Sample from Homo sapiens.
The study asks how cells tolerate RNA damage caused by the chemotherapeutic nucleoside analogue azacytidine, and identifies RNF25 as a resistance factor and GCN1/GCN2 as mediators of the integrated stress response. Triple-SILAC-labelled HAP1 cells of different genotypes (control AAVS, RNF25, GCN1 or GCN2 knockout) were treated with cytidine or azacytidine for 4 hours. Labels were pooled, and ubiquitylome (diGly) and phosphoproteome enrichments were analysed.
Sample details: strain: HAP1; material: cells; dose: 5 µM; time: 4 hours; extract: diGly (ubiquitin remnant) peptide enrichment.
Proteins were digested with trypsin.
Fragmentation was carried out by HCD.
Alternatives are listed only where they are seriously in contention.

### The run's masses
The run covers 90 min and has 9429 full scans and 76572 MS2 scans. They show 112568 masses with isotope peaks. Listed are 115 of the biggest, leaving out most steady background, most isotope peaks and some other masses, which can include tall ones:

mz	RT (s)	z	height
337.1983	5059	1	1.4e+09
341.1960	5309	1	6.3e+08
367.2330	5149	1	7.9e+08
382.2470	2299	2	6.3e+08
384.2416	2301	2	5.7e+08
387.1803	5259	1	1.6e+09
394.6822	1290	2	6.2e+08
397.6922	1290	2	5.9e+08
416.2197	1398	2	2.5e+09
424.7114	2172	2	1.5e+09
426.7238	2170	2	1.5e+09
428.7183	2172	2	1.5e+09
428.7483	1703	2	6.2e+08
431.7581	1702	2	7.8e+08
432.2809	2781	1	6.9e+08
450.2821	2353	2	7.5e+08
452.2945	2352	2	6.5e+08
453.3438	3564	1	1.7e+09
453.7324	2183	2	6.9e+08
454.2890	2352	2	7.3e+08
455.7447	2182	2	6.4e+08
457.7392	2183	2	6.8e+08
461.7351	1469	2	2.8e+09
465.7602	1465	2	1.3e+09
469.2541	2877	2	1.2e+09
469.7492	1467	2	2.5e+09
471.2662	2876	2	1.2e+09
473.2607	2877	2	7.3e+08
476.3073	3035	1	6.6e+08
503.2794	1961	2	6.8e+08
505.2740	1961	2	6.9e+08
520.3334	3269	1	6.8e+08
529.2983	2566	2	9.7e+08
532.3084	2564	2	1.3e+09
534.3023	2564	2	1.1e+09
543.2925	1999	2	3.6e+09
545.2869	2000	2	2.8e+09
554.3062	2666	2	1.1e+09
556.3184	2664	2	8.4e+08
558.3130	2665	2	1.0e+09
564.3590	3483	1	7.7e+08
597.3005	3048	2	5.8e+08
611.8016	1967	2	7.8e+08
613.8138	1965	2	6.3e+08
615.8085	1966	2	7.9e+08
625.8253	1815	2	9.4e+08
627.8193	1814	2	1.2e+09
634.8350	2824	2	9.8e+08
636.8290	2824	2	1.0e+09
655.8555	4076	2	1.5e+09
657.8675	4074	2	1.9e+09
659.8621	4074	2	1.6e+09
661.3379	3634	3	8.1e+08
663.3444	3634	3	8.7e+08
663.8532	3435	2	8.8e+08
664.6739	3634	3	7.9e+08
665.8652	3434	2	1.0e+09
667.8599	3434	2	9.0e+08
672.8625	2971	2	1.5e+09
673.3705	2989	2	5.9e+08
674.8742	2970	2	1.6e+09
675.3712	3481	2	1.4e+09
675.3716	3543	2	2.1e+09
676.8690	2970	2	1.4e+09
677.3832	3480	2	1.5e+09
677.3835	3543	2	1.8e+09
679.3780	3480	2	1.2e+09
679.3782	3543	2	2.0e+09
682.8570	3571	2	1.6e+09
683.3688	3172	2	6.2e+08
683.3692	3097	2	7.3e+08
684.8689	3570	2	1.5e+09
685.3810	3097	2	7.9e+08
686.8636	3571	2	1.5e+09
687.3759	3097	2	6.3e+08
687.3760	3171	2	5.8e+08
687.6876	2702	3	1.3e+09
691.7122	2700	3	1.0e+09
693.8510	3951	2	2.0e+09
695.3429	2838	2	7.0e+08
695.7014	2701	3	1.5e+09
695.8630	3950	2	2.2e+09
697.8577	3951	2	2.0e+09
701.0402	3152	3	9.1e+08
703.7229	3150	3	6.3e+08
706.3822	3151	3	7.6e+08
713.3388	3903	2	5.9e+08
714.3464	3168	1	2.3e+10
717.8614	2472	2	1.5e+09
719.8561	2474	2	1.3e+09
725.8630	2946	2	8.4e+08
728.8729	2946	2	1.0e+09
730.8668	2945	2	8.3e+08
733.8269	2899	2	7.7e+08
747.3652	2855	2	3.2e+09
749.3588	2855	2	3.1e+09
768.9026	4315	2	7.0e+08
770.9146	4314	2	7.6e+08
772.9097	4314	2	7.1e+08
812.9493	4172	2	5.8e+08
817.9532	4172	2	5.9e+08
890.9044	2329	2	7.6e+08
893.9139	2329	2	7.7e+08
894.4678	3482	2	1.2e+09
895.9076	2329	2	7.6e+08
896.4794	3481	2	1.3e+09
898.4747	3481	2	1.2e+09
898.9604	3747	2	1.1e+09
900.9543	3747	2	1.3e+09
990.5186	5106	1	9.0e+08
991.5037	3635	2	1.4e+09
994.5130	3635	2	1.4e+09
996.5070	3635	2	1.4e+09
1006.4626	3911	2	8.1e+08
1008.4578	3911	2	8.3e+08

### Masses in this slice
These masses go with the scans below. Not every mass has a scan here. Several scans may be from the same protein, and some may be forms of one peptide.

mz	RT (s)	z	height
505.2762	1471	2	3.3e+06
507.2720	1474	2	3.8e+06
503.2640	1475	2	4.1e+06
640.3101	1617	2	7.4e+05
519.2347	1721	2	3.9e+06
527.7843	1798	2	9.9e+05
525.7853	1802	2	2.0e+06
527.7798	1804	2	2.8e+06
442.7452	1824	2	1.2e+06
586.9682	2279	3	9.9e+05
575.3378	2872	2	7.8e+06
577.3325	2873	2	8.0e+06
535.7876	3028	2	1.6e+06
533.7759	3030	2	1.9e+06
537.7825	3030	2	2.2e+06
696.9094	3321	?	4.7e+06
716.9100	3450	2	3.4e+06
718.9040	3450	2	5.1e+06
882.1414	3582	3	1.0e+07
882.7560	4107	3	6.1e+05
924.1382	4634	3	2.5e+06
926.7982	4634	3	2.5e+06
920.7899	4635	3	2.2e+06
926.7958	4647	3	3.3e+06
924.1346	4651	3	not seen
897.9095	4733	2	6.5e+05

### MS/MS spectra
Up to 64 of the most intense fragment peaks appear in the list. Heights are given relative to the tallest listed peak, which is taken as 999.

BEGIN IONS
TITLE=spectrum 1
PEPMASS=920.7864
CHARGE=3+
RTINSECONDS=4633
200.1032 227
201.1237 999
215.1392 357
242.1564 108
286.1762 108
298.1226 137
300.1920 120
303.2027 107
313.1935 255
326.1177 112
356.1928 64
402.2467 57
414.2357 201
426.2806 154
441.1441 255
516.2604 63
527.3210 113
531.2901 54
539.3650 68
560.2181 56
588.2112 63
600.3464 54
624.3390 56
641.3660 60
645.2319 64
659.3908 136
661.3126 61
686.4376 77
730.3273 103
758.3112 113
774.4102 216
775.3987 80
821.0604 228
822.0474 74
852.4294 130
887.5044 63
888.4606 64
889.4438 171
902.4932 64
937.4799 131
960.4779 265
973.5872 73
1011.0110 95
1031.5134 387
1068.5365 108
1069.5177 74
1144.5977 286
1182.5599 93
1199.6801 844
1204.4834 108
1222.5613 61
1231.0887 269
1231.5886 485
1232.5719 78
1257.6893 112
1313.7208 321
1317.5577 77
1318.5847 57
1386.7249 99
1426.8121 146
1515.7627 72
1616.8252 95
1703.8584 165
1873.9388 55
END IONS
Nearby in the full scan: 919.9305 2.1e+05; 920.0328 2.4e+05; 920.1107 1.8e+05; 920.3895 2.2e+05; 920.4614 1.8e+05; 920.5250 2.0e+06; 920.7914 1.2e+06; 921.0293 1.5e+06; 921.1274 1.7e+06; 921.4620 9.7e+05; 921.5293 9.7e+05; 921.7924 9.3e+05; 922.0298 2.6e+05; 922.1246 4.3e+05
Proposed sequence: TVVPC[+125.0477]DFGLSTEEILAADDKELNR 90%
Source protein: Protein KRI1 homolog (KRI1, Q8N9T8)
Fragment assignments: 402.2467 is y3, 531.2901 is y4, 659.3908 is y5, 774.4102 is y6, 889.4438 is y7, 960.4779 is y8, 1031.5134 is y9, 516.2604 is y9 2+, 1144.5977 is y10, 1257.6893 is y11, 1386.7249 is y12, 1515.7627 is y13, 1616.8252 is y14, 1703.8584 is y15, 852.4294 is y15 2+, 1873.9388 is y17, 937.4799 is y17 2+, 1011.0110 is y18 2+, 1068.5365 is y19 2+, 1182.5599 is y20 2+, 1231.0887 is y21 2+, 821.0604 is y21 3+, 201.1237 is b2, 300.1920 is b3, 641.3660 is y5-H2O, 1222.5613 is y21-NH3 2+, 298.1226 is int PC[+125.0477]-CO, 326.1177 is int PC[+125.0477], 441.1441 is int PC[+125.0477]D, 588.2112 is int PC[+125.0477]DF, 645.2319 is int PC[+125.0477]DFG, 1231.5886 is y21 2+ M+1

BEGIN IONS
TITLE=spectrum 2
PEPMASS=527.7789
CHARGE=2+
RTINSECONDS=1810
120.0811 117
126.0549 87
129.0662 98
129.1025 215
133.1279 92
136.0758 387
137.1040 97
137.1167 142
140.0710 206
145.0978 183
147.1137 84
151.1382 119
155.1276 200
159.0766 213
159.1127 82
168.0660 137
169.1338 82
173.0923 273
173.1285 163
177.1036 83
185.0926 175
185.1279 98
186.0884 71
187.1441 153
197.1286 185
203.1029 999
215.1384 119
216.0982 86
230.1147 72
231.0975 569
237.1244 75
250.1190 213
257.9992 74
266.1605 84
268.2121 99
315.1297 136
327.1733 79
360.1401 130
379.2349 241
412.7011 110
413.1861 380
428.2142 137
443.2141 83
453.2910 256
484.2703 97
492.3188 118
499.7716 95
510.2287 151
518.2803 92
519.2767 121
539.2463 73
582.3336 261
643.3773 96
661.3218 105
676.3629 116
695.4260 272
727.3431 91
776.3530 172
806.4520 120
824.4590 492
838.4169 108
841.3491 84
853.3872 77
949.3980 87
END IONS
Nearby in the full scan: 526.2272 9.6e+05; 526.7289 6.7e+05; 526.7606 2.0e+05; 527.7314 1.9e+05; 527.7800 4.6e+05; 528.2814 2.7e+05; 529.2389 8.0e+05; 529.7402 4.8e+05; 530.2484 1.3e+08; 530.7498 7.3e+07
Proposed sequence: TEELEGQIK(+8) 99%
Source protein: Early endosome antigen 1 (EEA1, Q15075)
Fragment assignments: 155.1276 is y1, 268.2121 is y2, 453.2910 is y4, 582.3336 is y5, 824.4590 is y7, 231.0975 is b2, 360.1401 is b3, 137.1167 is y1-H2O, 806.4520 is y7-H2O, 203.1029 is a2, 315.1297 is int EGQ, 428.2142 is int LEGQ

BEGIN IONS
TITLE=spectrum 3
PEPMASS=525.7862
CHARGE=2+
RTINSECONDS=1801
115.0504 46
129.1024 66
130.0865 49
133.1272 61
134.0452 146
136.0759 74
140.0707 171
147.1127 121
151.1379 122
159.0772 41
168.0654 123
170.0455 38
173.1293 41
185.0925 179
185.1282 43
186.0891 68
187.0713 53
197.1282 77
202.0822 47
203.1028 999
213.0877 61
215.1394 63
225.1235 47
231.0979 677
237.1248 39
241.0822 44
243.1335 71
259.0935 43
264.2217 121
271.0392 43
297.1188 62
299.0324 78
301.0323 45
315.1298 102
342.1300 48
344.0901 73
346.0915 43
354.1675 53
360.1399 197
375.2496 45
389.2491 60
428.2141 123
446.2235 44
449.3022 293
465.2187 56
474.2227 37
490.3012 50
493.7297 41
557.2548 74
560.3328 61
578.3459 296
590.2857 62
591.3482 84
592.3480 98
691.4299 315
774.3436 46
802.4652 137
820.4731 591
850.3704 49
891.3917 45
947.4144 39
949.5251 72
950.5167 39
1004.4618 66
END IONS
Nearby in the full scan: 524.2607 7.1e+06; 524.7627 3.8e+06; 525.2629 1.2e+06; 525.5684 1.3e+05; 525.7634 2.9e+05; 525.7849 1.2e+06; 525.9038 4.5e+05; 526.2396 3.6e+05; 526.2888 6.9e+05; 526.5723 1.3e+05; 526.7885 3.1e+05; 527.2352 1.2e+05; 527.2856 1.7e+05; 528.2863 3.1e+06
Compared with scan 2, the neutral mass is about 3.99 Da lighter. Recurring here: that scan's b2 and b3. Moved by the same mass: that scan's y1 to 151.1379, y2 to 264.2217, y4 to 449.3022, y5 to 578.3459, y7 to 820.4731.
Proposed sequence: TEELEGQIK(+4) 99%
Source protein: Early endosome antigen 1 (EEA1, Q15075)
Fragment assignments: 151.1379 is y1, 264.2217 is y2, 449.3022 is y4, 578.3459 is y5, 691.4299 is y6, 820.4731 is y7, 231.0979 is b2, 360.1399 is b3, 133.1272 is y1-H2O, 560.3328 is y5-H2O, 802.4652 is y7-H2O, 213.0877 is b2-H2O, 342.1300 is b3-H2O, 203.1028 is a2, 159.0772 is int EG-CO, 186.0891 is int GQ, 187.0713 is int EG, 215.1394 is int EL-CO, 225.1235 is int EL-H2O, 241.0822 is int EE-H2O, 243.1335 is int EL, 259.0935 is int EE, 297.1188 is int EGQ-H2O, 315.1298 is int EGQ, 428.2141 is int LEGQ

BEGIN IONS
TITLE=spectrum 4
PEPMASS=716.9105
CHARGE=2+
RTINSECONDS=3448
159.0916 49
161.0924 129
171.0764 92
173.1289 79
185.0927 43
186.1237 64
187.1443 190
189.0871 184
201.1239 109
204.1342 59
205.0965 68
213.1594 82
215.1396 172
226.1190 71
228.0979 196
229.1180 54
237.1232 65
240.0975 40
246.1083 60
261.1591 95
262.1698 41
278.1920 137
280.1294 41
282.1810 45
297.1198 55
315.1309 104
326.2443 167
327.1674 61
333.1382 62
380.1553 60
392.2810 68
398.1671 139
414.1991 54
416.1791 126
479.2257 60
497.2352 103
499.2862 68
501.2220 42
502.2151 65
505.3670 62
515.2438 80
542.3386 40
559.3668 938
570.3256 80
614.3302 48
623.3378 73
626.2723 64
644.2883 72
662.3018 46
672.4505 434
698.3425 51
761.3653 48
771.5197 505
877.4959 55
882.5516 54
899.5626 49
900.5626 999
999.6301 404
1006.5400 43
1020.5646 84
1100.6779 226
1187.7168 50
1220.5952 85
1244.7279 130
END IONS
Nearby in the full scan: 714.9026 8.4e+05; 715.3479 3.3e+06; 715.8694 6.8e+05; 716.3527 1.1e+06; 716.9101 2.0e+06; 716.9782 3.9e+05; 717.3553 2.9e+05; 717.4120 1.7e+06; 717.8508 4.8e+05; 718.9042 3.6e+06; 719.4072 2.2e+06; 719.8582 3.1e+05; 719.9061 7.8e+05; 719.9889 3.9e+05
Proposed sequence: TSGSTVEVIPALPR(+6) 99%
Source protein: Trafficking protein particle complex subunit 9 (TRAPPC9, Q96Q05)
Fragment assignments: 278.1920 is y2, 559.3668 is y5, 672.4505 is y6, 771.5197 is y7, 900.5626 is y8, 999.6301 is y9, 1100.6779 is y10, 1187.7168 is y11, 1244.7279 is y12, 189.0871 is b2, 246.1083 is b3, 333.1382 is b4, 662.3018 is b7, 761.3653 is b8, 542.3386 is y5-NH3, 882.5516 is y8-H2O, 171.0764 is b2-H2O, 228.0979 is b3-H2O, 315.1309 is b4-H2O, 416.1791 is b5-H2O, 515.2438 is b6-H2O, 644.2883 is b7-H2O, 161.0924 is a2, 173.1289 is int TV-CO, 201.1239 is int TV, 213.1594 is int VI, 229.1180 is int VE, 282.1810 is int IPA

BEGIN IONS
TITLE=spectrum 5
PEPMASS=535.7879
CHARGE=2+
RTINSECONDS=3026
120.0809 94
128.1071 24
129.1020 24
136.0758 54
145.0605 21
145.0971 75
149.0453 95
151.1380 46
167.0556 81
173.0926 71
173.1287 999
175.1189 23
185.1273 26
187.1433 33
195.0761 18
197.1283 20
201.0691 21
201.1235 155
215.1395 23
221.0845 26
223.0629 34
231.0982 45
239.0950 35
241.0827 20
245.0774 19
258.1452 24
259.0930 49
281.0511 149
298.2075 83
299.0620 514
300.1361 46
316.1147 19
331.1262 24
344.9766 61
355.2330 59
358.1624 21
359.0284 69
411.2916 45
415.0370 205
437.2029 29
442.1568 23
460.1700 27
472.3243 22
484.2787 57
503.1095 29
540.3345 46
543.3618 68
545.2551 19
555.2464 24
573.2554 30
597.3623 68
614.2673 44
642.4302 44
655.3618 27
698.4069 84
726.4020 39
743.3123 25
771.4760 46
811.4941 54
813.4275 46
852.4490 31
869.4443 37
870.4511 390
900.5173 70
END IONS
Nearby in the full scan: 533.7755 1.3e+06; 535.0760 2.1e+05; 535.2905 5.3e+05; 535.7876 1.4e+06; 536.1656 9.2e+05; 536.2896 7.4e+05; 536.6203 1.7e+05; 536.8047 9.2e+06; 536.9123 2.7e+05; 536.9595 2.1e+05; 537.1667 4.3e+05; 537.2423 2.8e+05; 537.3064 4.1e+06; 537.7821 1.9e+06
Proposed sequence: SLGSADELFK(+4) 99%
Source protein: Early endosome antigen 1 (EEA1, Q15075)
Fragment assignments: 151.1380 is y1, 298.2075 is y2, 411.2916 is y3, 540.3345 is y4, 655.3618 is y5, 726.4020 is y6, 813.4275 is y7, 870.4511 is y8, 201.1235 is b2, 258.1452 is b3, 852.4490 is y8-H2O, 173.1287 is a2, 145.0605 is int GS, 245.0774 is int DE, 316.1147 is int ADE, 331.1262 is int GSAD, 358.1624 is int DEL, 120.0809 is imm(F)

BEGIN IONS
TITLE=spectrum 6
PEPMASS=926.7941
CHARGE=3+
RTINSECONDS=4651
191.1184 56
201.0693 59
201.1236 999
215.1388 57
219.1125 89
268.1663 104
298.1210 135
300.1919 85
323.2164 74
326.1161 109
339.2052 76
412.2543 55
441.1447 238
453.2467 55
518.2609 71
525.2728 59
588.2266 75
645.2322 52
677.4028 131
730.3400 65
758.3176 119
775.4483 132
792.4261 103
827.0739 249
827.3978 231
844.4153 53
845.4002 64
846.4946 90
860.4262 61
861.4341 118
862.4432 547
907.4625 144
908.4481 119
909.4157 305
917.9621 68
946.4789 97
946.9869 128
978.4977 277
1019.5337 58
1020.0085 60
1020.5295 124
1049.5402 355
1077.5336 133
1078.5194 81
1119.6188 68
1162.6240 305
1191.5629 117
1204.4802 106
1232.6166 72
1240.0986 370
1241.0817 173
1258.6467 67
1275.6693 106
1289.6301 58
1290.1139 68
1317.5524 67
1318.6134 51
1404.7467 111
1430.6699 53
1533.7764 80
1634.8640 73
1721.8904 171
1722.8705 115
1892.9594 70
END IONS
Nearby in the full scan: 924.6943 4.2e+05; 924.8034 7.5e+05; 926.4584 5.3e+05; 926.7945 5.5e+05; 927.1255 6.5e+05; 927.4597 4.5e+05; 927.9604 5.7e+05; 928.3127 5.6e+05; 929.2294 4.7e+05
Relative to scan 1, this peptide measures about 18.02 Da heavier. The peaks in common include that scan's b2 and b3. Moved by the same mass: scan 1's y5 to 677.4028, y6 to 792.4261, y7 to 907.4625, y8 to 978.4977, y9 to 1049.5402.
Proposed sequence: TVVPC[+125.0477]DFGLSTEEILAADDK[+8.0142]ELNR[+10.0083] 90%
Source protein: Protein KRI1 homolog (KRI1, Q8N9T8)
Fragment assignments: 412.2543 is y3, 677.4028 is y5, 339.2052 is y5 2+, 792.4261 is y6, 907.4625 is y7, 978.4977 is y8, 1049.5402 is y9, 525.2728 is y9 2+, 1162.6240 is y10, 1404.7467 is y12, 1533.7764 is y13, 1634.8640 is y14, 1721.8904 is y15, 861.4341 is y15 2+, 917.9621 is y16 2+, 946.4789 is y17 2+, 1020.0085 is y18 2+, 1077.5336 is y19 2+, 1191.5629 is y20 2+, 1240.0986 is y21 2+, 1289.6301 is y22 2+, 201.1236 is b2, 300.1919 is b3, 298.1210 is int PC[+125.0477]-CO, 326.1161 is int PC[+125.0477], 441.1447 is int PC[+125.0477]D, 645.2322 is int PC[+125.0477]DFG, 758.3176 is int PC[+125.0477]DFGL, 946.9869 is y17 2+ M+1

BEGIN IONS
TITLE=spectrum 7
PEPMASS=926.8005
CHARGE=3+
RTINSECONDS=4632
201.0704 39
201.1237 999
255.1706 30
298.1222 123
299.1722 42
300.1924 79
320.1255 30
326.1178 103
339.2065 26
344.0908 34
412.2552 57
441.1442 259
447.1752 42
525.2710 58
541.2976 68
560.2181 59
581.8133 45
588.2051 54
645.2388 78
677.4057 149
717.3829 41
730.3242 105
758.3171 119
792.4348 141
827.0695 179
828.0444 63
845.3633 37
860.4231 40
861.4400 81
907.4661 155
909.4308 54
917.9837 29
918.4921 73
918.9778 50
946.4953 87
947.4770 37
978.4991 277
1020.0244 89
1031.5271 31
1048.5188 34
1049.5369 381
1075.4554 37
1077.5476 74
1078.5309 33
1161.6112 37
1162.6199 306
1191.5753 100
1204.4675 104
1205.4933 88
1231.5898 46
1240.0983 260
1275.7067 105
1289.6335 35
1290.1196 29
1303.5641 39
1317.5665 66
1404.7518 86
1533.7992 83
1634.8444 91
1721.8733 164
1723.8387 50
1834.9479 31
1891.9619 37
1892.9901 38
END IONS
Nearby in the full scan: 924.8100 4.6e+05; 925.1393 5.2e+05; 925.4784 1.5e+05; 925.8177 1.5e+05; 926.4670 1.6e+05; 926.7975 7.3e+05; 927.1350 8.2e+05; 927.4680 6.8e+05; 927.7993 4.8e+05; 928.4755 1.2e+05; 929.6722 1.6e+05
The same precursor as scan 6 and at about the same time. The peaks in common include scan 6's y15, y15 2+, y17 2+, y18 2+, y19 2+, y20 2+, y21 2+ and y22 2+.
Proposed sequence: TVVPC[+125.0477]DFGLSTEEILAADDK[+8.0142]ELNR[+10.0083] 90%
Source protein: Protein KRI1 homolog (KRI1, Q8N9T8)
Fragment assignments: 299.1722 is y2, 412.2552 is y3, 541.2976 is y4, 677.4057 is y5, 339.2065 is y5 2+, 792.4348 is y6, 907.4661 is y7, 978.4991 is y8, 1049.5369 is y9, 525.2710 is y9 2+, 1162.6199 is y10, 581.8133 is y10 2+, 1275.7067 is y11, 1404.7518 is y12, 1533.7992 is y13, 1634.8444 is y14, 1721.8733 is y15, 861.4400 is y15 2+, 1834.9479 is y16, 917.9837 is y16 2+, 1891.9619 is y17, 946.4953 is y17 2+, 1020.0244 is y18 2+, 1077.5476 is y19 2+, 1191.5753 is y20 2+, 1240.0983 is y21 2+, 827.0695 is y21 3+, 1289.6335 is y22 2+, 201.1237 is b2, 300.1924 is b3, 1031.5271 is y9-H2O, 1231.5898 is b22-H2O 2+, 298.1222 is int PC[+125.0477]-CO, 320.1255 is int DFG, 326.1178 is int PC[+125.0477], 344.0908 is int C[+125.0477]D, 441.1442 is int PC[+125.0477]D, 447.1752 is int STEE, 645.2388 is int PC[+125.0477]DFG, 758.3171 is int PC[+125.0477]DFGL

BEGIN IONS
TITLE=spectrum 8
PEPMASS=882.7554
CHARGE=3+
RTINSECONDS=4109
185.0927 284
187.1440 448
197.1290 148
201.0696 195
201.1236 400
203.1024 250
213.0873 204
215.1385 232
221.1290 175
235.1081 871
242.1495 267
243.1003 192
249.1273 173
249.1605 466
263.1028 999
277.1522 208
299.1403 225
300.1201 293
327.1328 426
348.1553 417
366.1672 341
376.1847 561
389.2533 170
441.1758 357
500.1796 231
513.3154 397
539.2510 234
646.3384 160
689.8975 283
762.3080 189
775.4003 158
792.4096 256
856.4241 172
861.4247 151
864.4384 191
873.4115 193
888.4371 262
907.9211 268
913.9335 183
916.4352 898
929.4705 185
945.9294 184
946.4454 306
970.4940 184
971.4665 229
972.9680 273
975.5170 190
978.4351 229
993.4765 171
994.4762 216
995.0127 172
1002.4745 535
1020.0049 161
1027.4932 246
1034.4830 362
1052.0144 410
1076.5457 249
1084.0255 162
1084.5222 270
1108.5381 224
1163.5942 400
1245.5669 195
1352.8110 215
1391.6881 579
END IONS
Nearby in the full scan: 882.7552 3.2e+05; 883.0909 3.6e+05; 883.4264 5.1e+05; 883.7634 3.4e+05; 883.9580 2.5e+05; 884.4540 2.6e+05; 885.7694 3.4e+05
Proposed sequence: DFIYYLPDNNPMTSSLEQEKK(gg) 50%; alternatively DFIYYLPDNNPMTSSLEQEK(gg)K 50%
Source protein: Transcription factor TFIIIB component B'' homolog (BDP1, A6H8Y1)
Fragment assignments for the leading candidate: 389.2533 is y2, 775.4003 is y5, 975.5170 is y7, 1163.5942 is y9, 1391.6881 is y11, 916.4352 is y15 2+, 972.9680 is y16 2+, 263.1028 is b2, 376.1847 is b3, 539.2510 is b4, 1027.4932 is b8, 907.9211 is y15-NH3 2+, 235.1081 is a2, 327.1328 is int PDN, 441.1758 is int PDNN

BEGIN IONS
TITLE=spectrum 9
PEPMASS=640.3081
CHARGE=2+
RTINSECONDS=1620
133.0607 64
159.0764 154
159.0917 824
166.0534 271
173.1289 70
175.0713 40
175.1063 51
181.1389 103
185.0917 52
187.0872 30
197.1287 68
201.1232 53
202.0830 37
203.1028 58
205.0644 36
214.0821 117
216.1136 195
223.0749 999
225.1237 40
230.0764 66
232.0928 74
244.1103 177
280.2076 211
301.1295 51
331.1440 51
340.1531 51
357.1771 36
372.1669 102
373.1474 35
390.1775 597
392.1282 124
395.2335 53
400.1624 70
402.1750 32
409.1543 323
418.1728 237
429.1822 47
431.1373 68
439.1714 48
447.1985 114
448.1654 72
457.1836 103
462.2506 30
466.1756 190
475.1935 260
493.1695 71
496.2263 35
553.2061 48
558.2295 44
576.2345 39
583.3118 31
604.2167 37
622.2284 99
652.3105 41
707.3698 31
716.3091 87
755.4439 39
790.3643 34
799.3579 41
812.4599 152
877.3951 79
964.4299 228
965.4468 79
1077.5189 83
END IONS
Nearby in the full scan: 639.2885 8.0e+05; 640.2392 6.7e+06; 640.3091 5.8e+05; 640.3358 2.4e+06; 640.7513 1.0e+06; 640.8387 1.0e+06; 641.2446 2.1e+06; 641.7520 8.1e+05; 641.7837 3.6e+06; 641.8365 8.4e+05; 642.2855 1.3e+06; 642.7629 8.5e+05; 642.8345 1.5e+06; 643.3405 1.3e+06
Proposed sequence: TTISSTSEYER(+6) 70%; alternatively another sequence or form 30%
Source protein: Transcription factor TFIIIB component B'' homolog (BDP1, A6H8Y1), if the peptide is right
Fragment assignments: 181.1389 is y1, 790.3643 is y6, 877.3951 is y7, 964.4299 is y8, 1077.5189 is y9, 203.1028 is b2, 185.0917 is b2-H2O, 175.1063 is a2

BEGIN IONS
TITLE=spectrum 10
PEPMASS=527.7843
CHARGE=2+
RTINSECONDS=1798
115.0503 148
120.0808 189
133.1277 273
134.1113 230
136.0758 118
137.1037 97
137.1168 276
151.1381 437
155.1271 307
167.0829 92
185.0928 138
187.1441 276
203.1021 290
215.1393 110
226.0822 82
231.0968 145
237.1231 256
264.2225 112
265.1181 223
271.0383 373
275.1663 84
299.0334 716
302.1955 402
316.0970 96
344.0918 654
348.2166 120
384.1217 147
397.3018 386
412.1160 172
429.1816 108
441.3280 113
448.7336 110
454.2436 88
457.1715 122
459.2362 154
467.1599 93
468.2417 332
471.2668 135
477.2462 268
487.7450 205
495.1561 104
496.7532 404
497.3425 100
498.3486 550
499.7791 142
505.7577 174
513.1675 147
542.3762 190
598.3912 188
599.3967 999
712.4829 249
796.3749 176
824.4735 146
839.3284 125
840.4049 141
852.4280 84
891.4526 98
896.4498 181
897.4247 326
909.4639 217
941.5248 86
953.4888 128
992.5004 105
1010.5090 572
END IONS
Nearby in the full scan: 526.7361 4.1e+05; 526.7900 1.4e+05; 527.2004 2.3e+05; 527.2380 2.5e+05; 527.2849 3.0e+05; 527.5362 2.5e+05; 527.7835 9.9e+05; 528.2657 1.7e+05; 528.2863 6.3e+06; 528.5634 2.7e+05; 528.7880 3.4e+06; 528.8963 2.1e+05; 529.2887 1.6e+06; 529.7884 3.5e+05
Proposed sequence: no peptide assigned

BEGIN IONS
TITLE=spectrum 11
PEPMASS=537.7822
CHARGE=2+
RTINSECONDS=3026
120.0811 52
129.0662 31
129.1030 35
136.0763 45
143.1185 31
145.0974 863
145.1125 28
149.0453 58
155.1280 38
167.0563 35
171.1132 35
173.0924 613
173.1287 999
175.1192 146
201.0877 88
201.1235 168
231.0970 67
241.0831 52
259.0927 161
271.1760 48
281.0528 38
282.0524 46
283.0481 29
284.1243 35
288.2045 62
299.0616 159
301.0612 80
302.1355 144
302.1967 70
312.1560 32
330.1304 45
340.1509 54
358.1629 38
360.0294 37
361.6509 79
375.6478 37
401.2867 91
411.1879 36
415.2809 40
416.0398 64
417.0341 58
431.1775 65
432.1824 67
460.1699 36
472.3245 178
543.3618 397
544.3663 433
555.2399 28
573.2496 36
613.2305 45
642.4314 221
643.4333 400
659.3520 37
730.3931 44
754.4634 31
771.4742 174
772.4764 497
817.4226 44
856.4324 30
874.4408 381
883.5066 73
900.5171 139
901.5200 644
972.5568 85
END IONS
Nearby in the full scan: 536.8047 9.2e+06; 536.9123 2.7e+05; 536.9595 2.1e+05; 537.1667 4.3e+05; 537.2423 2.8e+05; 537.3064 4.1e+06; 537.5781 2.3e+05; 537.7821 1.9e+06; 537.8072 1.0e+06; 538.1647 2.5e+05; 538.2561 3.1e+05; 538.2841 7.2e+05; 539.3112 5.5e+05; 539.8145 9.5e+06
Compared with scan 5, this peptide measures about 3.99 Da heavier. Shared peaks include that scan's b2. Shifted by that mass: that scan's y1 to 155.1280, y2 to 302.1967, y3 to 415.2809, y5 to 659.3520, y6 to 730.3931.
Proposed sequence: SLGSADELFK(+8) 90%
Source protein: Early endosome antigen 1 (EEA1, Q15075)
Fragment assignments: 155.1280 is y1, 302.1967 is y2, 415.2809 is y3, 659.3520 is y5, 730.3931 is y6, 817.4226 is y7, 874.4408 is y8, 201.1235 is b2, 856.4324 is y8-H2O, 173.1287 is a2, 340.1509 is int DEL-H2O, 358.1629 is int DEL, 120.0811 is imm(F)

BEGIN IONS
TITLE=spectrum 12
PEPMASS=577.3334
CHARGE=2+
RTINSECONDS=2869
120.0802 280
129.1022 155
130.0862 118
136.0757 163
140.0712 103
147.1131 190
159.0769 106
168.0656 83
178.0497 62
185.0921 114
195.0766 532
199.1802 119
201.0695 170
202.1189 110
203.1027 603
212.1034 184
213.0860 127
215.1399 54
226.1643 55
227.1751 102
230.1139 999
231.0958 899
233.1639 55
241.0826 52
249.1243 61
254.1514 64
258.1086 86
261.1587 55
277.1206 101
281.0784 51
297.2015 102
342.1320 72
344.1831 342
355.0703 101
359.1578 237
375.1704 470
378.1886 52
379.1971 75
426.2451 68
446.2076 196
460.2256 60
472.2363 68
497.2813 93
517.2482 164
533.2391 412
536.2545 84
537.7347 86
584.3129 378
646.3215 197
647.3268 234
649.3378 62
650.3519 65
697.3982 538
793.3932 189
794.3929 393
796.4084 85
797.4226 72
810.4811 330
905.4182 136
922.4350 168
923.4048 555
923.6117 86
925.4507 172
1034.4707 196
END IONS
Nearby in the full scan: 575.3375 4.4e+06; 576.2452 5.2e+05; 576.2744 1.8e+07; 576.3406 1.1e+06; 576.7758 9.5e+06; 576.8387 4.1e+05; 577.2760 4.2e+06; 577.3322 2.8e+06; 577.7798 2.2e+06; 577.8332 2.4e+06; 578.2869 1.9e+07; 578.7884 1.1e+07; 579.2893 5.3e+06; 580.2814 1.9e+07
Proposed sequence: TELLLSAEAAK(+8) 99%
Source protein: Early endosome antigen 1 (EEA1, Q15075)
Fragment assignments: 226.1643 is y2, 297.2015 is y3, 426.2451 is y4, 497.2813 is y5, 584.3129 is y6, 697.3982 is y7, 810.4811 is y8, 231.0958 is b2, 344.1831 is b3, 213.0860 is b2-H2O, 203.1027 is a2, 359.1578 is int SAEA

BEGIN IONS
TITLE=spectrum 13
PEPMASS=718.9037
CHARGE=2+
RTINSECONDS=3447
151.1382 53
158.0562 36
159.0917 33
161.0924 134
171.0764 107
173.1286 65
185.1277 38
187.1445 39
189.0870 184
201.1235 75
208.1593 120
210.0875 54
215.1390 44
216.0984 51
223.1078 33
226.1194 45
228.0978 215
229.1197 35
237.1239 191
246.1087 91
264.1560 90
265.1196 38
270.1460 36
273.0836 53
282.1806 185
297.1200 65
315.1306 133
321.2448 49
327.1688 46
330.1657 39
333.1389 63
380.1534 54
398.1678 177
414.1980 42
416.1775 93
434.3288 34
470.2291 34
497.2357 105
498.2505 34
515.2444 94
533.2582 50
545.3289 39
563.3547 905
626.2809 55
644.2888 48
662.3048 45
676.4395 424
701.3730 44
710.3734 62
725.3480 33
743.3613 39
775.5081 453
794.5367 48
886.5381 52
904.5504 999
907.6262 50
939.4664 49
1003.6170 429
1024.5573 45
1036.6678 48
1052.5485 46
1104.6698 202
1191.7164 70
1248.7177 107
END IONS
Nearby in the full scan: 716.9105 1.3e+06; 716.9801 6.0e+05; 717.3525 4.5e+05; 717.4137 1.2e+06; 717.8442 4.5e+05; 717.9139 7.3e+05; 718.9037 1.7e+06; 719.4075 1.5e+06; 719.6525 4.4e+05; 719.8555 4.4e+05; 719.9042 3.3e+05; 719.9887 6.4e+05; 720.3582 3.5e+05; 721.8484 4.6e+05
Relative to scan 4, this peptide measures about 3.99 Da heavier. The peaks in common include scan 4's b2, b3, b4 and b7. Moved by the same mass: scan 4's y2 to 282.1806, y5 to 563.3547, y6 to 676.4395, y7 to 775.5081, y8 to 904.5504.
Proposed sequence: TSGSTVEVIPALPR(+10) 99%
Source protein: Trafficking protein particle complex subunit 9 (TRAPPC9, Q96Q05)
Fragment assignments: 185.1277 is y1, 282.1806 is y2, 563.3547 is y5, 676.4395 is y6, 775.5081 is y7, 904.5504 is y8, 1003.6170 is y9, 1104.6698 is y10, 1248.7177 is y12, 189.0870 is b2, 246.1087 is b3, 333.1389 is b4, 533.2582 is b6, 662.3048 is b7, 886.5381 is y8-H2O, 171.0764 is b2-H2O, 228.0978 is b3-H2O, 315.1306 is b4-H2O, 416.1775 is b5-H2O, 515.2444 is b6-H2O, 644.2888 is b7-H2O, 743.3613 is b8-H2O, 161.0924 is a2, 173.1286 is int TV-CO, 201.1235 is int TV, 229.1197 is int VE, 330.1657 is int TVE

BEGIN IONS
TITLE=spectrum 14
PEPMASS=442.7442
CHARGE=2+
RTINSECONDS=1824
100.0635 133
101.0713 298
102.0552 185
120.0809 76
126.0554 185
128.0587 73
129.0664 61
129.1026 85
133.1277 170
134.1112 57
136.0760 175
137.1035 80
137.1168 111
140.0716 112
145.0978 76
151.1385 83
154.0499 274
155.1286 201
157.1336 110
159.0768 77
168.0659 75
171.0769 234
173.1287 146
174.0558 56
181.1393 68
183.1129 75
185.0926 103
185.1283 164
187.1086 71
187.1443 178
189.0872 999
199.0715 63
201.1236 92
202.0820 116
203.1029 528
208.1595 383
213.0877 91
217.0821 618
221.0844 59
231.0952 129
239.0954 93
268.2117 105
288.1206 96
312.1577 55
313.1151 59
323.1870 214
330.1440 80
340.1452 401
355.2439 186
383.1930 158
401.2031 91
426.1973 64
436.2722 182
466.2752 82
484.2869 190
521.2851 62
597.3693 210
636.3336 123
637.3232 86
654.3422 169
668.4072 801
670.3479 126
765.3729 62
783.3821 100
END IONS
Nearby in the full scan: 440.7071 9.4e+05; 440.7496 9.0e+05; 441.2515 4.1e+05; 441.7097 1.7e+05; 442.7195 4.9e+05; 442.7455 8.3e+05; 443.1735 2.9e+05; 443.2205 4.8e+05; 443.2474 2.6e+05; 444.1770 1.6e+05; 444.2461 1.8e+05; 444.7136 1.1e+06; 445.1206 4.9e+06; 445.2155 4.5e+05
Proposed sequence: SEALESIK(+8) 99%
Source protein: Early endosome antigen 1 (EEA1, Q15075)
Fragment assignments: 155.1286 is y1, 268.2117 is y2, 355.2439 is y3, 484.2869 is y4, 597.3693 is y5, 668.4072 is y6, 217.0821 is b2, 288.1206 is b3, 401.2031 is b4, 137.1168 is y1-H2O, 466.2752 is y4-H2O, 199.0715 is b2-H2O, 383.1930 is b4-H2O, 189.0872 is a2, 102.0552 is imm(E)

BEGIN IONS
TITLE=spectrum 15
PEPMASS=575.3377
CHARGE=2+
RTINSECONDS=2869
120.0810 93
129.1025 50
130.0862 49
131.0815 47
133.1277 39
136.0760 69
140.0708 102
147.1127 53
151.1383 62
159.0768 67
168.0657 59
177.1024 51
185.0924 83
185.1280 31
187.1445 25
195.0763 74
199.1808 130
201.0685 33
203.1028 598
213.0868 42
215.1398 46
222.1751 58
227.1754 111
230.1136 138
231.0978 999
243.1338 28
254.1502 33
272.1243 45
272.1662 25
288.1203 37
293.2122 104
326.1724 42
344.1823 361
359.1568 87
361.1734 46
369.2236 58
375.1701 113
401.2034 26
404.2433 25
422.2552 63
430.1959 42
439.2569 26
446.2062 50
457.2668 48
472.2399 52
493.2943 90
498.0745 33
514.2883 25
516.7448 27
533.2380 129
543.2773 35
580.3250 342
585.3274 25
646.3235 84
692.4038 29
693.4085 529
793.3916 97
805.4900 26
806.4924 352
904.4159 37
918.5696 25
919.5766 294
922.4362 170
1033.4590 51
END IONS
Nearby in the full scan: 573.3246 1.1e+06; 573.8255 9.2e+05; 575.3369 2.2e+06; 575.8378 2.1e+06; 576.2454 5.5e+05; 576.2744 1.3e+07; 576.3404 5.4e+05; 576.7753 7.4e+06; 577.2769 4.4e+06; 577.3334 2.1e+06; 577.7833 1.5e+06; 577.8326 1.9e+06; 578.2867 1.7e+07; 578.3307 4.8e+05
Relative to scan 12, this peptide measures about 3.99 Da lighter. Shared peaks include scan 12's b2 and b3. Moved by the same mass: that scan's y2 to 222.1751, y3 to 293.2122, y4 to 422.2552, y5 to 493.2943, y6 to 580.3250.
Proposed sequence: TELLLSAEAAK(+4) 99%
Source protein: Early endosome antigen 1 (EEA1, Q15075)
Fragment assignments: 151.1383 is y1, 222.1751 is y2, 293.2122 is y3, 422.2552 is y4, 493.2943 is y5, 580.3250 is y6, 693.4085 is y7, 806.4924 is y8, 919.5766 is y9, 231.0978 is b2, 344.1823 is b3, 457.2668 is b4, 133.1277 is y1-H2O, 404.2433 is y4-H2O, 213.0868 is b2-H2O, 326.1724 is b3-H2O, 439.2569 is b4-H2O, 203.1028 is a2, 131.0815 is int SA-CO, 159.0768 is int SA, 199.1808 is int LL-CO, 215.1398 is int EL-CO, 227.1754 is int LL, 243.1338 is int EL, 272.1243 is int AEA, 288.1203 is int SAE, 359.1568 is int SAEA, 401.2034 is int LSAE

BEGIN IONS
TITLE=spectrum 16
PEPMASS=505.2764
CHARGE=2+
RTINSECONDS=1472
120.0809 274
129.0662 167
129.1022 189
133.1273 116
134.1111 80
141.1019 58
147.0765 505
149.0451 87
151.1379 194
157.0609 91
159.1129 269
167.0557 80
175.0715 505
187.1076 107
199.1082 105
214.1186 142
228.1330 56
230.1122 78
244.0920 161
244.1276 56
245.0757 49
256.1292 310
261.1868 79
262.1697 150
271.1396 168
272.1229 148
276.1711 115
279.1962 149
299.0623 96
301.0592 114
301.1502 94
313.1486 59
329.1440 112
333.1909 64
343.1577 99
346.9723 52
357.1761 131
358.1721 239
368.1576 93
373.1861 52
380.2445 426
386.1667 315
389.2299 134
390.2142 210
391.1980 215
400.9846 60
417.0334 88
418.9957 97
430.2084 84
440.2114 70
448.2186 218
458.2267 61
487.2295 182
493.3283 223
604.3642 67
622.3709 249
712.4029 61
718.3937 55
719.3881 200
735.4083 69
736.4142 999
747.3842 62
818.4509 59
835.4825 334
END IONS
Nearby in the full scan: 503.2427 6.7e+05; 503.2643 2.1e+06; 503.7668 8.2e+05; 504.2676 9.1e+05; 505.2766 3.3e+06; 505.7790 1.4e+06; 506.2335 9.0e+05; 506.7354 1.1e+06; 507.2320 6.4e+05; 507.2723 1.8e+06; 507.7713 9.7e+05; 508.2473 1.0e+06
Proposed sequence: SSVNELTQK(+4) 99%
Source protein: Early endosome antigen 1 (EEA1, Q15075)
Fragment assignments: 151.1379 is y1, 279.1962 is y2, 380.2445 is y3, 493.3283 is y4, 622.3709 is y5, 736.4142 is y6, 835.4825 is y7, 175.0715 is b2, 133.1273 is y1-H2O, 134.1111 is y1-NH3, 261.1868 is y2-H2O, 262.1697 is y2-NH3, 604.3642 is y5-H2O, 719.3881 is y6-NH3, 818.4509 is y7-NH3, 157.0609 is b2-H2O, 256.1292 is b3-H2O, 147.0765 is a2, 159.1129 is int SV-CO, 187.1076 is int SV, 214.1186 is int VN, 230.1122 is int TQ, 244.0920 is int NE, 301.1502 is int SVN, 357.1761 is int NEL, 458.2267 is int NELT

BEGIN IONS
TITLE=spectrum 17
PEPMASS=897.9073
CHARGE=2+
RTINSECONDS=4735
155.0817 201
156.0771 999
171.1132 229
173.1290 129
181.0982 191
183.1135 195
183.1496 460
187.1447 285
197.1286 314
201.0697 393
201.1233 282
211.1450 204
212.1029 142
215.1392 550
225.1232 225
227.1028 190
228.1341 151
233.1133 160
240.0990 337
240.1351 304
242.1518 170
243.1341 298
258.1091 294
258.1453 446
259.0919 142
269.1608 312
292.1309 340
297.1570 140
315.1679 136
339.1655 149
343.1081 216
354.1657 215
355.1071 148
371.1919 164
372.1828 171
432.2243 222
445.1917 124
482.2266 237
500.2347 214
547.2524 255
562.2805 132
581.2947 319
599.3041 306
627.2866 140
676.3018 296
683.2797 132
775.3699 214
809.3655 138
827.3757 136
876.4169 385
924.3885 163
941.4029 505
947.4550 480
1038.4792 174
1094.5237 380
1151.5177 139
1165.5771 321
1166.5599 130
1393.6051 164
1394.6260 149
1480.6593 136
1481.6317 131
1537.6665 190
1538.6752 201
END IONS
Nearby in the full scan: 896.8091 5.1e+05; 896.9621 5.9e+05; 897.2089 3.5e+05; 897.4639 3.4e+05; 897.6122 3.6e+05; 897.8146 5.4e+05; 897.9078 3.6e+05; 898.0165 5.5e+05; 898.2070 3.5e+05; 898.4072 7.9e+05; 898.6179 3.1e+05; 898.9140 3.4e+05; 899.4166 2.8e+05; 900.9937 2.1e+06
Proposed sequence: SGIGSC[+125.0477]AFATVEDYLH 90%
Source protein: Ran-binding protein 9 (RANBP9, Q96S59)
Fragment assignments: 156.0771 is y1, 269.1608 is y2, 432.2243 is y3, 547.2524 is y4, 676.3018 is y5, 775.3699 is y6, 876.4169 is y7, 947.4550 is y8, 1094.5237 is y9, 1393.6051 is y11, 1480.6593 is y12, 1537.6665 is y13, 258.1453 is b3, 315.1679 is b4, 240.1351 is b3-H2O, 297.1570 is b4-H2O, 683.2797 is b7-H2O, 228.1341 is int GIG, 445.1917 is int TVED, 1538.6752 is y13 M+1

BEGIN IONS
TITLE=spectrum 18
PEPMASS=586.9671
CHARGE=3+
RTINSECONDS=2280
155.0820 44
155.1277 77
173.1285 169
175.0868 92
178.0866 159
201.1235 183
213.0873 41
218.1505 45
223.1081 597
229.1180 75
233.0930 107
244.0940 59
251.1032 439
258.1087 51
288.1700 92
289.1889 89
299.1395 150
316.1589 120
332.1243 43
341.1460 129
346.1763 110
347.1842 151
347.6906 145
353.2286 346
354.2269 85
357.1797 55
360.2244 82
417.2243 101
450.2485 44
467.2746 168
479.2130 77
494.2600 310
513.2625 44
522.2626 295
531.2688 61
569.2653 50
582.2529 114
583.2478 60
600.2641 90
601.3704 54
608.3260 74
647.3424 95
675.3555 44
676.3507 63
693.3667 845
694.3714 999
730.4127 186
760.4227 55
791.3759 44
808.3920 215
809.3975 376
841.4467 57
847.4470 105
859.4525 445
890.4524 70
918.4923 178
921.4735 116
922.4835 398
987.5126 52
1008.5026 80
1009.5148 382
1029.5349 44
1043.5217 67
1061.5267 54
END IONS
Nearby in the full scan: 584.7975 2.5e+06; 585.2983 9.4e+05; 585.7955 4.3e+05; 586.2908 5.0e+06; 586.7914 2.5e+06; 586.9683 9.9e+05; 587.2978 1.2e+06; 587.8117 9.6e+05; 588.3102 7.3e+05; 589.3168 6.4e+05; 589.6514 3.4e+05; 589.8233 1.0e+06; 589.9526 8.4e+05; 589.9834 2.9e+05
Proposed sequence: QEVQDLQASLKEEK(gg) 85%; alternatively another sequence or form 15%
Source protein: Early endosome antigen 1 (EEA1, Q15075)
Fragment assignments: 647.3424 is y4, 760.4227 is y5, 847.4470 is y6, 918.4923 is y7, 258.1087 is b2, 357.1797 is b3, 600.2641 is b5, 1029.5349 is y8-NH3, 582.2529 is b5-H2O, 676.3507 is b12-H2O 2+

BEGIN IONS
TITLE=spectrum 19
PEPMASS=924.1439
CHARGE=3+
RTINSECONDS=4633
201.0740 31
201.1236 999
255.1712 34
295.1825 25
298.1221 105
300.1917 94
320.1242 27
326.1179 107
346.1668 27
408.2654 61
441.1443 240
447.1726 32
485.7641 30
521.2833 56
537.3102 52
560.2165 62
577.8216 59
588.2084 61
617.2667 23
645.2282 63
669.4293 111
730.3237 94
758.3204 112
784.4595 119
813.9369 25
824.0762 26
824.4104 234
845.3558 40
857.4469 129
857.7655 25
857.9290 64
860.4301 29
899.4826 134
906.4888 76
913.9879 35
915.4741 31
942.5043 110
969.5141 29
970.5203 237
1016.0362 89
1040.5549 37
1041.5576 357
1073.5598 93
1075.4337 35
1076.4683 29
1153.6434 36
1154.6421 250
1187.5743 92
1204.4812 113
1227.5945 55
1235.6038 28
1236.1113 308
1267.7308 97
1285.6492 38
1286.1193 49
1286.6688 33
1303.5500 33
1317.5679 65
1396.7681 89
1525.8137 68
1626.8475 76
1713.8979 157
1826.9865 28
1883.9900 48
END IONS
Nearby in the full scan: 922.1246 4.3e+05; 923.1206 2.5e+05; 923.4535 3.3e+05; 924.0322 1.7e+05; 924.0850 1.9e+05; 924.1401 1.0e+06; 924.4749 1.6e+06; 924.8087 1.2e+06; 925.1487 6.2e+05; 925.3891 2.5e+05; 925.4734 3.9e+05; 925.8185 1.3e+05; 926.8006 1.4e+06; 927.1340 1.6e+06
Compared with scan 1, this peptide measures about 10.07 Da heavier. Recurring here: scan 1's b2 and b3. Shifted by that mass, divided by the ion's charge: scan 1's y9 2+ to 521.2833, y12 to 1396.7681, y13 to 1525.8137, y15 to 1713.8979, y15 2+ to 857.4469.
Proposed sequence: TVVPC[+125.0477]DFGLSTEEILAADDK[+4.0251]ELNR[+6.0201] 90%
Source protein: Protein KRI1 homolog (KRI1, Q8N9T8)
Fragment assignments: 295.1825 is y2, 408.2654 is y3, 537.3102 is y4, 669.4293 is y5, 784.4595 is y6, 899.4826 is y7, 970.5203 is y8, 485.7641 is y8 2+, 1041.5576 is y9, 521.2833 is y9 2+, 1154.6421 is y10, 577.8216 is y10 2+, 1267.7308 is y11, 1396.7681 is y12, 1525.8137 is y13, 1626.8475 is y14, 813.9369 is y14 2+, 1713.8979 is y15, 857.4469 is y15 2+, 1826.9865 is y16, 913.9879 is y16 2+, 1883.9900 is y17, 942.5043 is y17 2+, 1016.0362 is y18 2+, 1073.5598 is y19 2+, 1187.5743 is y20 2+, 1236.1113 is y21 2+, 824.4104 is y21 3+, 1285.6492 is y22 2+, 201.1236 is b2, 300.1917 is b3, 298.1221 is int PC[+125.0477]-CO, 320.1242 is int DFG, 326.1179 is int PC[+125.0477], 441.1443 is int PC[+125.0477]D, 447.1726 is int STEE, 588.2084 is int PC[+125.0477]DF, 758.3204 is int PC[+125.0477]DFGL

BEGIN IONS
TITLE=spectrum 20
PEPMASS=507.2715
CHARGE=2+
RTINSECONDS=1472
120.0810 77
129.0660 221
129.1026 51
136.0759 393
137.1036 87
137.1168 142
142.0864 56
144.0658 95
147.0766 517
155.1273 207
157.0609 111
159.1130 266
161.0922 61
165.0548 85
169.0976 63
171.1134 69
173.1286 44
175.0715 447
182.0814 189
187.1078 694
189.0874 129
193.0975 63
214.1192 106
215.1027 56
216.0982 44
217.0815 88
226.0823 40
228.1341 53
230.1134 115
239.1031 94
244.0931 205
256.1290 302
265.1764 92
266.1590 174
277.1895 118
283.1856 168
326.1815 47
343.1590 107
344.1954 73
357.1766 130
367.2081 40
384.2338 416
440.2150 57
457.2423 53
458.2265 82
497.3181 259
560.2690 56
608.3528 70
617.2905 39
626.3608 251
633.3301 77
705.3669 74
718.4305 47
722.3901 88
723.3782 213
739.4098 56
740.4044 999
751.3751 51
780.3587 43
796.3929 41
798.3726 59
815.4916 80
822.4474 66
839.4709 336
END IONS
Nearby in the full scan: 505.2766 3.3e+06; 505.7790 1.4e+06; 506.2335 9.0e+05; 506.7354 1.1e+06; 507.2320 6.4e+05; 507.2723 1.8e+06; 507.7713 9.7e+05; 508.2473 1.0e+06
Compared with scan 16, the neutral mass is about 3.99 Da heavier. Recurring here: that scan's b2. Shifted by that mass: scan 16's y1 to 155.1273, y2 to 283.1856, y3 to 384.2338, y4 to 497.3181, y5 to 626.3608.
Proposed sequence: SSVNELTQK(+8) 99%
Source protein: Early endosome antigen 1 (EEA1, Q15075)
Fragment assignments: 155.1273 is y1, 283.1856 is y2, 384.2338 is y3, 497.3181 is y4, 626.3608 is y5, 740.4044 is y6, 839.4709 is y7, 175.0715 is b2, 137.1168 is y1-H2O, 265.1764 is y2-H2O, 266.1590 is y2-NH3, 367.2081 is y3-NH3, 608.3528 is y5-H2O, 722.3901 is y6-H2O, 723.3782 is y6-NH3, 822.4474 is y7-NH3, 157.0609 is b2-H2O, 256.1290 is b3-H2O, 147.0766 is a2, 159.1130 is int SV-CO, 169.0976 is int SV-H2O, 187.1078 is int SV, 214.1192 is int VN, 216.0982 is int NE-CO, 226.0823 is int NE-H2O, 230.1134 is int TQ, 244.0931 is int NE, 343.1590 is int VNE, 357.1766 is int NEL, 458.2265 is int NELT

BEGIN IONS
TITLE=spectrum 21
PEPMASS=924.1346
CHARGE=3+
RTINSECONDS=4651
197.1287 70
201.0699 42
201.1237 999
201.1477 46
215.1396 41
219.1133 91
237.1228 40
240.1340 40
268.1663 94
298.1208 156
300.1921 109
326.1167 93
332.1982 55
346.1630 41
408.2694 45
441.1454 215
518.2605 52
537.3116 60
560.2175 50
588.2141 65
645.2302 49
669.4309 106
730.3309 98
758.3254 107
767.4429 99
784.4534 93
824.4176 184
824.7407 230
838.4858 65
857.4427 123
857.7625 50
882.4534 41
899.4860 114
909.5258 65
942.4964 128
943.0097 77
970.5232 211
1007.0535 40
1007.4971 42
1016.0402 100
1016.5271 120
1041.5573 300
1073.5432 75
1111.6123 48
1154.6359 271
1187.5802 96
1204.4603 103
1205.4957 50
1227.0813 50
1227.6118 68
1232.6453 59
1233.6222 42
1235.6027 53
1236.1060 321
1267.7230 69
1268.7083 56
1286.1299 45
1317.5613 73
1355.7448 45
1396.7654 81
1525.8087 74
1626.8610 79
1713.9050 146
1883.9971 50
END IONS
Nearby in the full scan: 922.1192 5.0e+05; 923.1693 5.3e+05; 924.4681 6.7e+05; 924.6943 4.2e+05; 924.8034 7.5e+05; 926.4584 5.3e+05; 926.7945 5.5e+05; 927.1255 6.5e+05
The same precursor as scan 19 and at about the same time. Shared peaks include that scan's y15, y15 2+, y17, y17 2+, y18 2+, y19 2+, y20 2+ and y21 2+.
Proposed sequence: TVVPC[+125.0477]DFGLSTEEILAADDK[+4.0251]ELNR[+6.0201] 90%
Source protein: Protein KRI1 homolog (KRI1, Q8N9T8)
Fragment assignments: 408.2694 is y3, 537.3116 is y4, 669.4309 is y5, 784.4534 is y6, 899.4860 is y7, 970.5232 is y8, 1041.5573 is y9, 1154.6359 is y10, 1267.7230 is y11, 1396.7654 is y12, 1525.8087 is y13, 1626.8610 is y14, 1713.9050 is y15, 857.4427 is y15 2+, 1883.9971 is y17, 942.4964 is y17 2+, 1016.0402 is y18 2+, 1073.5432 is y19 2+, 1187.5802 is y20 2+, 1236.1060 is y21 2+, 201.1237 is b2, 300.1921 is b3, 767.4429 is y6-NH3, 882.4534 is y7-NH3, 1227.0813 is y21-H2O 2+, 1227.6118 is y21-NH3 2+, 197.1287 is int VP, 298.1208 is int PC[+125.0477]-CO, 326.1167 is int PC[+125.0477], 441.1454 is int PC[+125.0477]D, 588.2141 is int PC[+125.0477]DF, 645.2302 is int PC[+125.0477]DFG

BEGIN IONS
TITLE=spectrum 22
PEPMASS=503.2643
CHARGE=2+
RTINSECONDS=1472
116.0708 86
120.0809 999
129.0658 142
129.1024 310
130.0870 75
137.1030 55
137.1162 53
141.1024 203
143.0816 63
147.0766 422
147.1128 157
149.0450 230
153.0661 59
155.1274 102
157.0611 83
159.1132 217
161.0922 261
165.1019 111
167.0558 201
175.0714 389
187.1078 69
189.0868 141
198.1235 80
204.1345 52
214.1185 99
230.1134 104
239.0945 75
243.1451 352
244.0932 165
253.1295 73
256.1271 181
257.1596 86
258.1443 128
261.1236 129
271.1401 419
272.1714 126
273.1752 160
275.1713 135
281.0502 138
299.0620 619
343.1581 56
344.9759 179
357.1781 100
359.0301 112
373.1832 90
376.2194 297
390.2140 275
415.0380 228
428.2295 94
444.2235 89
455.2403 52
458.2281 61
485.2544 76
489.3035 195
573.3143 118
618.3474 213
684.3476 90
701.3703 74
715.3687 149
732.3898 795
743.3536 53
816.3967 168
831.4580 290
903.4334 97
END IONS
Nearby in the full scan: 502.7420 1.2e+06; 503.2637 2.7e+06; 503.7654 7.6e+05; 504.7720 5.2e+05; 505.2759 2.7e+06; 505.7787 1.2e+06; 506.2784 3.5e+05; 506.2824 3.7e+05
Compared with scan 16, the neutral mass is about 4.02 Da lighter. Shared peaks include scan 16's b2. Shifted by that mass: that scan's y1 to 147.1128, y2 to 275.1713, y3 to 376.2194, y4 to 489.3035, y5 to 618.3474.
Proposed sequence: SSVNELTQK 99%
Source protein: Early endosome antigen 1 (EEA1, Q15075)
Fragment assignments: 147.1128 is y1, 275.1713 is y2, 376.2194 is y3, 489.3035 is y4, 618.3474 is y5, 732.3898 is y6, 831.4580 is y7, 175.0714 is b2, 129.1024 is y1-H2O, 130.0870 is y1-NH3, 257.1596 is y2-H2O, 258.1443 is y2-NH3, 715.3687 is y6-NH3, 157.0611 is b2-H2O, 256.1271 is b3-H2O, 147.0766 is a2, 357.1781 is int NEL, 458.2281 is int NELT

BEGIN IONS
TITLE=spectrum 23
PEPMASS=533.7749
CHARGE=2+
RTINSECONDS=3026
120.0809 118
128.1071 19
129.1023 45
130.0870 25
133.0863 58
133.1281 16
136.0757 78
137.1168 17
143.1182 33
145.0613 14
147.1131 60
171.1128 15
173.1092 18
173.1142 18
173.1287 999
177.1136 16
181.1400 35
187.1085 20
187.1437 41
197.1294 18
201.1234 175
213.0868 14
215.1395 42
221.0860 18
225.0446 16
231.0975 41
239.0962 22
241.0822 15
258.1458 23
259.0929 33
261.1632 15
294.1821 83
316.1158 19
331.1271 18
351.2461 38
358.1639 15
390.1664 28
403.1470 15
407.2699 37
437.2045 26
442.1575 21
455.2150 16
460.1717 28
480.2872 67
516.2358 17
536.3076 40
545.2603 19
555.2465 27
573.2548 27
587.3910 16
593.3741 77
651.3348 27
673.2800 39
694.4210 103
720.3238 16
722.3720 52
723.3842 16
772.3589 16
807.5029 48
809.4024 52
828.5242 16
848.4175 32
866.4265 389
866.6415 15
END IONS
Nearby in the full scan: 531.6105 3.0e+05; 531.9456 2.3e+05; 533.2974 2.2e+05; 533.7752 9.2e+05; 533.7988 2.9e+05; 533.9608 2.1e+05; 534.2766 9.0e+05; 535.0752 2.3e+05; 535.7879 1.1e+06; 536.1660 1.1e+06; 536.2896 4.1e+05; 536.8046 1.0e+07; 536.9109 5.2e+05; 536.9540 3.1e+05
Compared with scan 5, the neutral mass is about 4.03 Da lighter. Shared peaks include scan 5's b2 and b3. Moved by the same mass: that scan's y1 to 147.1131, y2 to 294.1821, y3 to 407.2699, y4 to 536.3076, y5 to 651.3348.
Proposed sequence: SLGSADELFK 99%
Source protein: Early endosome antigen 1 (EEA1, Q15075)
Fragment assignments: 147.1131 is y1, 294.1821 is y2, 407.2699 is y3, 536.3076 is y4, 651.3348 is y5, 722.3720 is y6, 809.4024 is y7, 866.4265 is y8, 201.1234 is b2, 258.1458 is b3, 129.1023 is y1-H2O, 130.0870 is y1-NH3, 848.4175 is y8-H2O, 173.1287 is a2, 143.1182 is int LG-CO, 145.0613 is int GS, 171.1128 is int LG, 316.1158 is int ADE, 331.1271 is int GSAD, 358.1639 is int DEL, 403.1470 is int SADE, 120.0809 is imm(F)

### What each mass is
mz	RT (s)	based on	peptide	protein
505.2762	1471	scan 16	SSVNELTQK(+4)	EEA1
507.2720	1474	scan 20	SSVNELTQK(+8)	EEA1
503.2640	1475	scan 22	SSVNELTQK	EEA1
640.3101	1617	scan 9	TTISSTSEYER(+6) (uncertain)	BDP1, if the peptide is right
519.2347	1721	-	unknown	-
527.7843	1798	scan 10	unknown	-
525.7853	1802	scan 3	TEELEGQIK(+4)	EEA1
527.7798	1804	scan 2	TEELEGQIK(+8)	EEA1
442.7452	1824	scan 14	SEALESIK(+8)	EEA1
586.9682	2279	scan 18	QEVQDLQASLKEEK(gg)	EEA1
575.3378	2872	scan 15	TELLLSAEAAK(+4)	EEA1
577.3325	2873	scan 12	TELLLSAEAAK(+8)	EEA1
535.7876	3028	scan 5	SLGSADELFK(+4)	EEA1
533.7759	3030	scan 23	SLGSADELFK	EEA1
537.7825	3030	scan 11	SLGSADELFK(+8)	EEA1
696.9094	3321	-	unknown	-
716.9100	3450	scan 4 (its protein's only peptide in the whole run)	TSGSTVEVIPALPR(+6)	TRAPPC9 (rests on one peptide)
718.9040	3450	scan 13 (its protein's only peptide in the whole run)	TSGSTVEVIPALPR(+10)	TRAPPC9 (rests on one peptide)
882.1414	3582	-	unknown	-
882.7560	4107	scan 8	DFIYYLPDNNPMTSSLEQEKK(gg) (site uncertain)	BDP1
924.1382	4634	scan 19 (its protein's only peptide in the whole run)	TVVPC[+125.0477]DFGLSTEEILAADDK[+4.0251]ELNR[+6.0201]	KRI1 (rests on one peptide)
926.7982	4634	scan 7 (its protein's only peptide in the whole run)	TVVPC[+125.0477]DFGLSTEEILAADDK[+8.0142]ELNR[+10.0083]	KRI1 (rests on one peptide)
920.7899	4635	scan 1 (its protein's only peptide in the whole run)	TVVPC[+125.0477]DFGLSTEEILAADDKELNR	KRI1 (rests on one peptide)
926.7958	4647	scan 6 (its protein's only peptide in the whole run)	TVVPC[+125.0477]DFGLSTEEILAADDK[+8.0142]ELNR[+10.0083]	KRI1 (rests on one peptide)
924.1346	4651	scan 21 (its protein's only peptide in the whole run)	TVVPC[+125.0477]DFGLSTEEILAADDK[+4.0251]ELNR[+6.0201]	KRI1 (rests on one peptide)
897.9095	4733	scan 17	SGIGSC[+125.0477]AFATVEDYLH	RANBP9

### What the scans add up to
- Scans 2, 3, 5, 11, 12, 14, 15, 16, 18, 20, 22 and 23: 6 peptides of Early endosome antigen 1 (EEA1, Q15075). These scans cover residues 49-58, 90-103, 295-303, 648-658, 725-733 and 792-799 of its 1411 residues.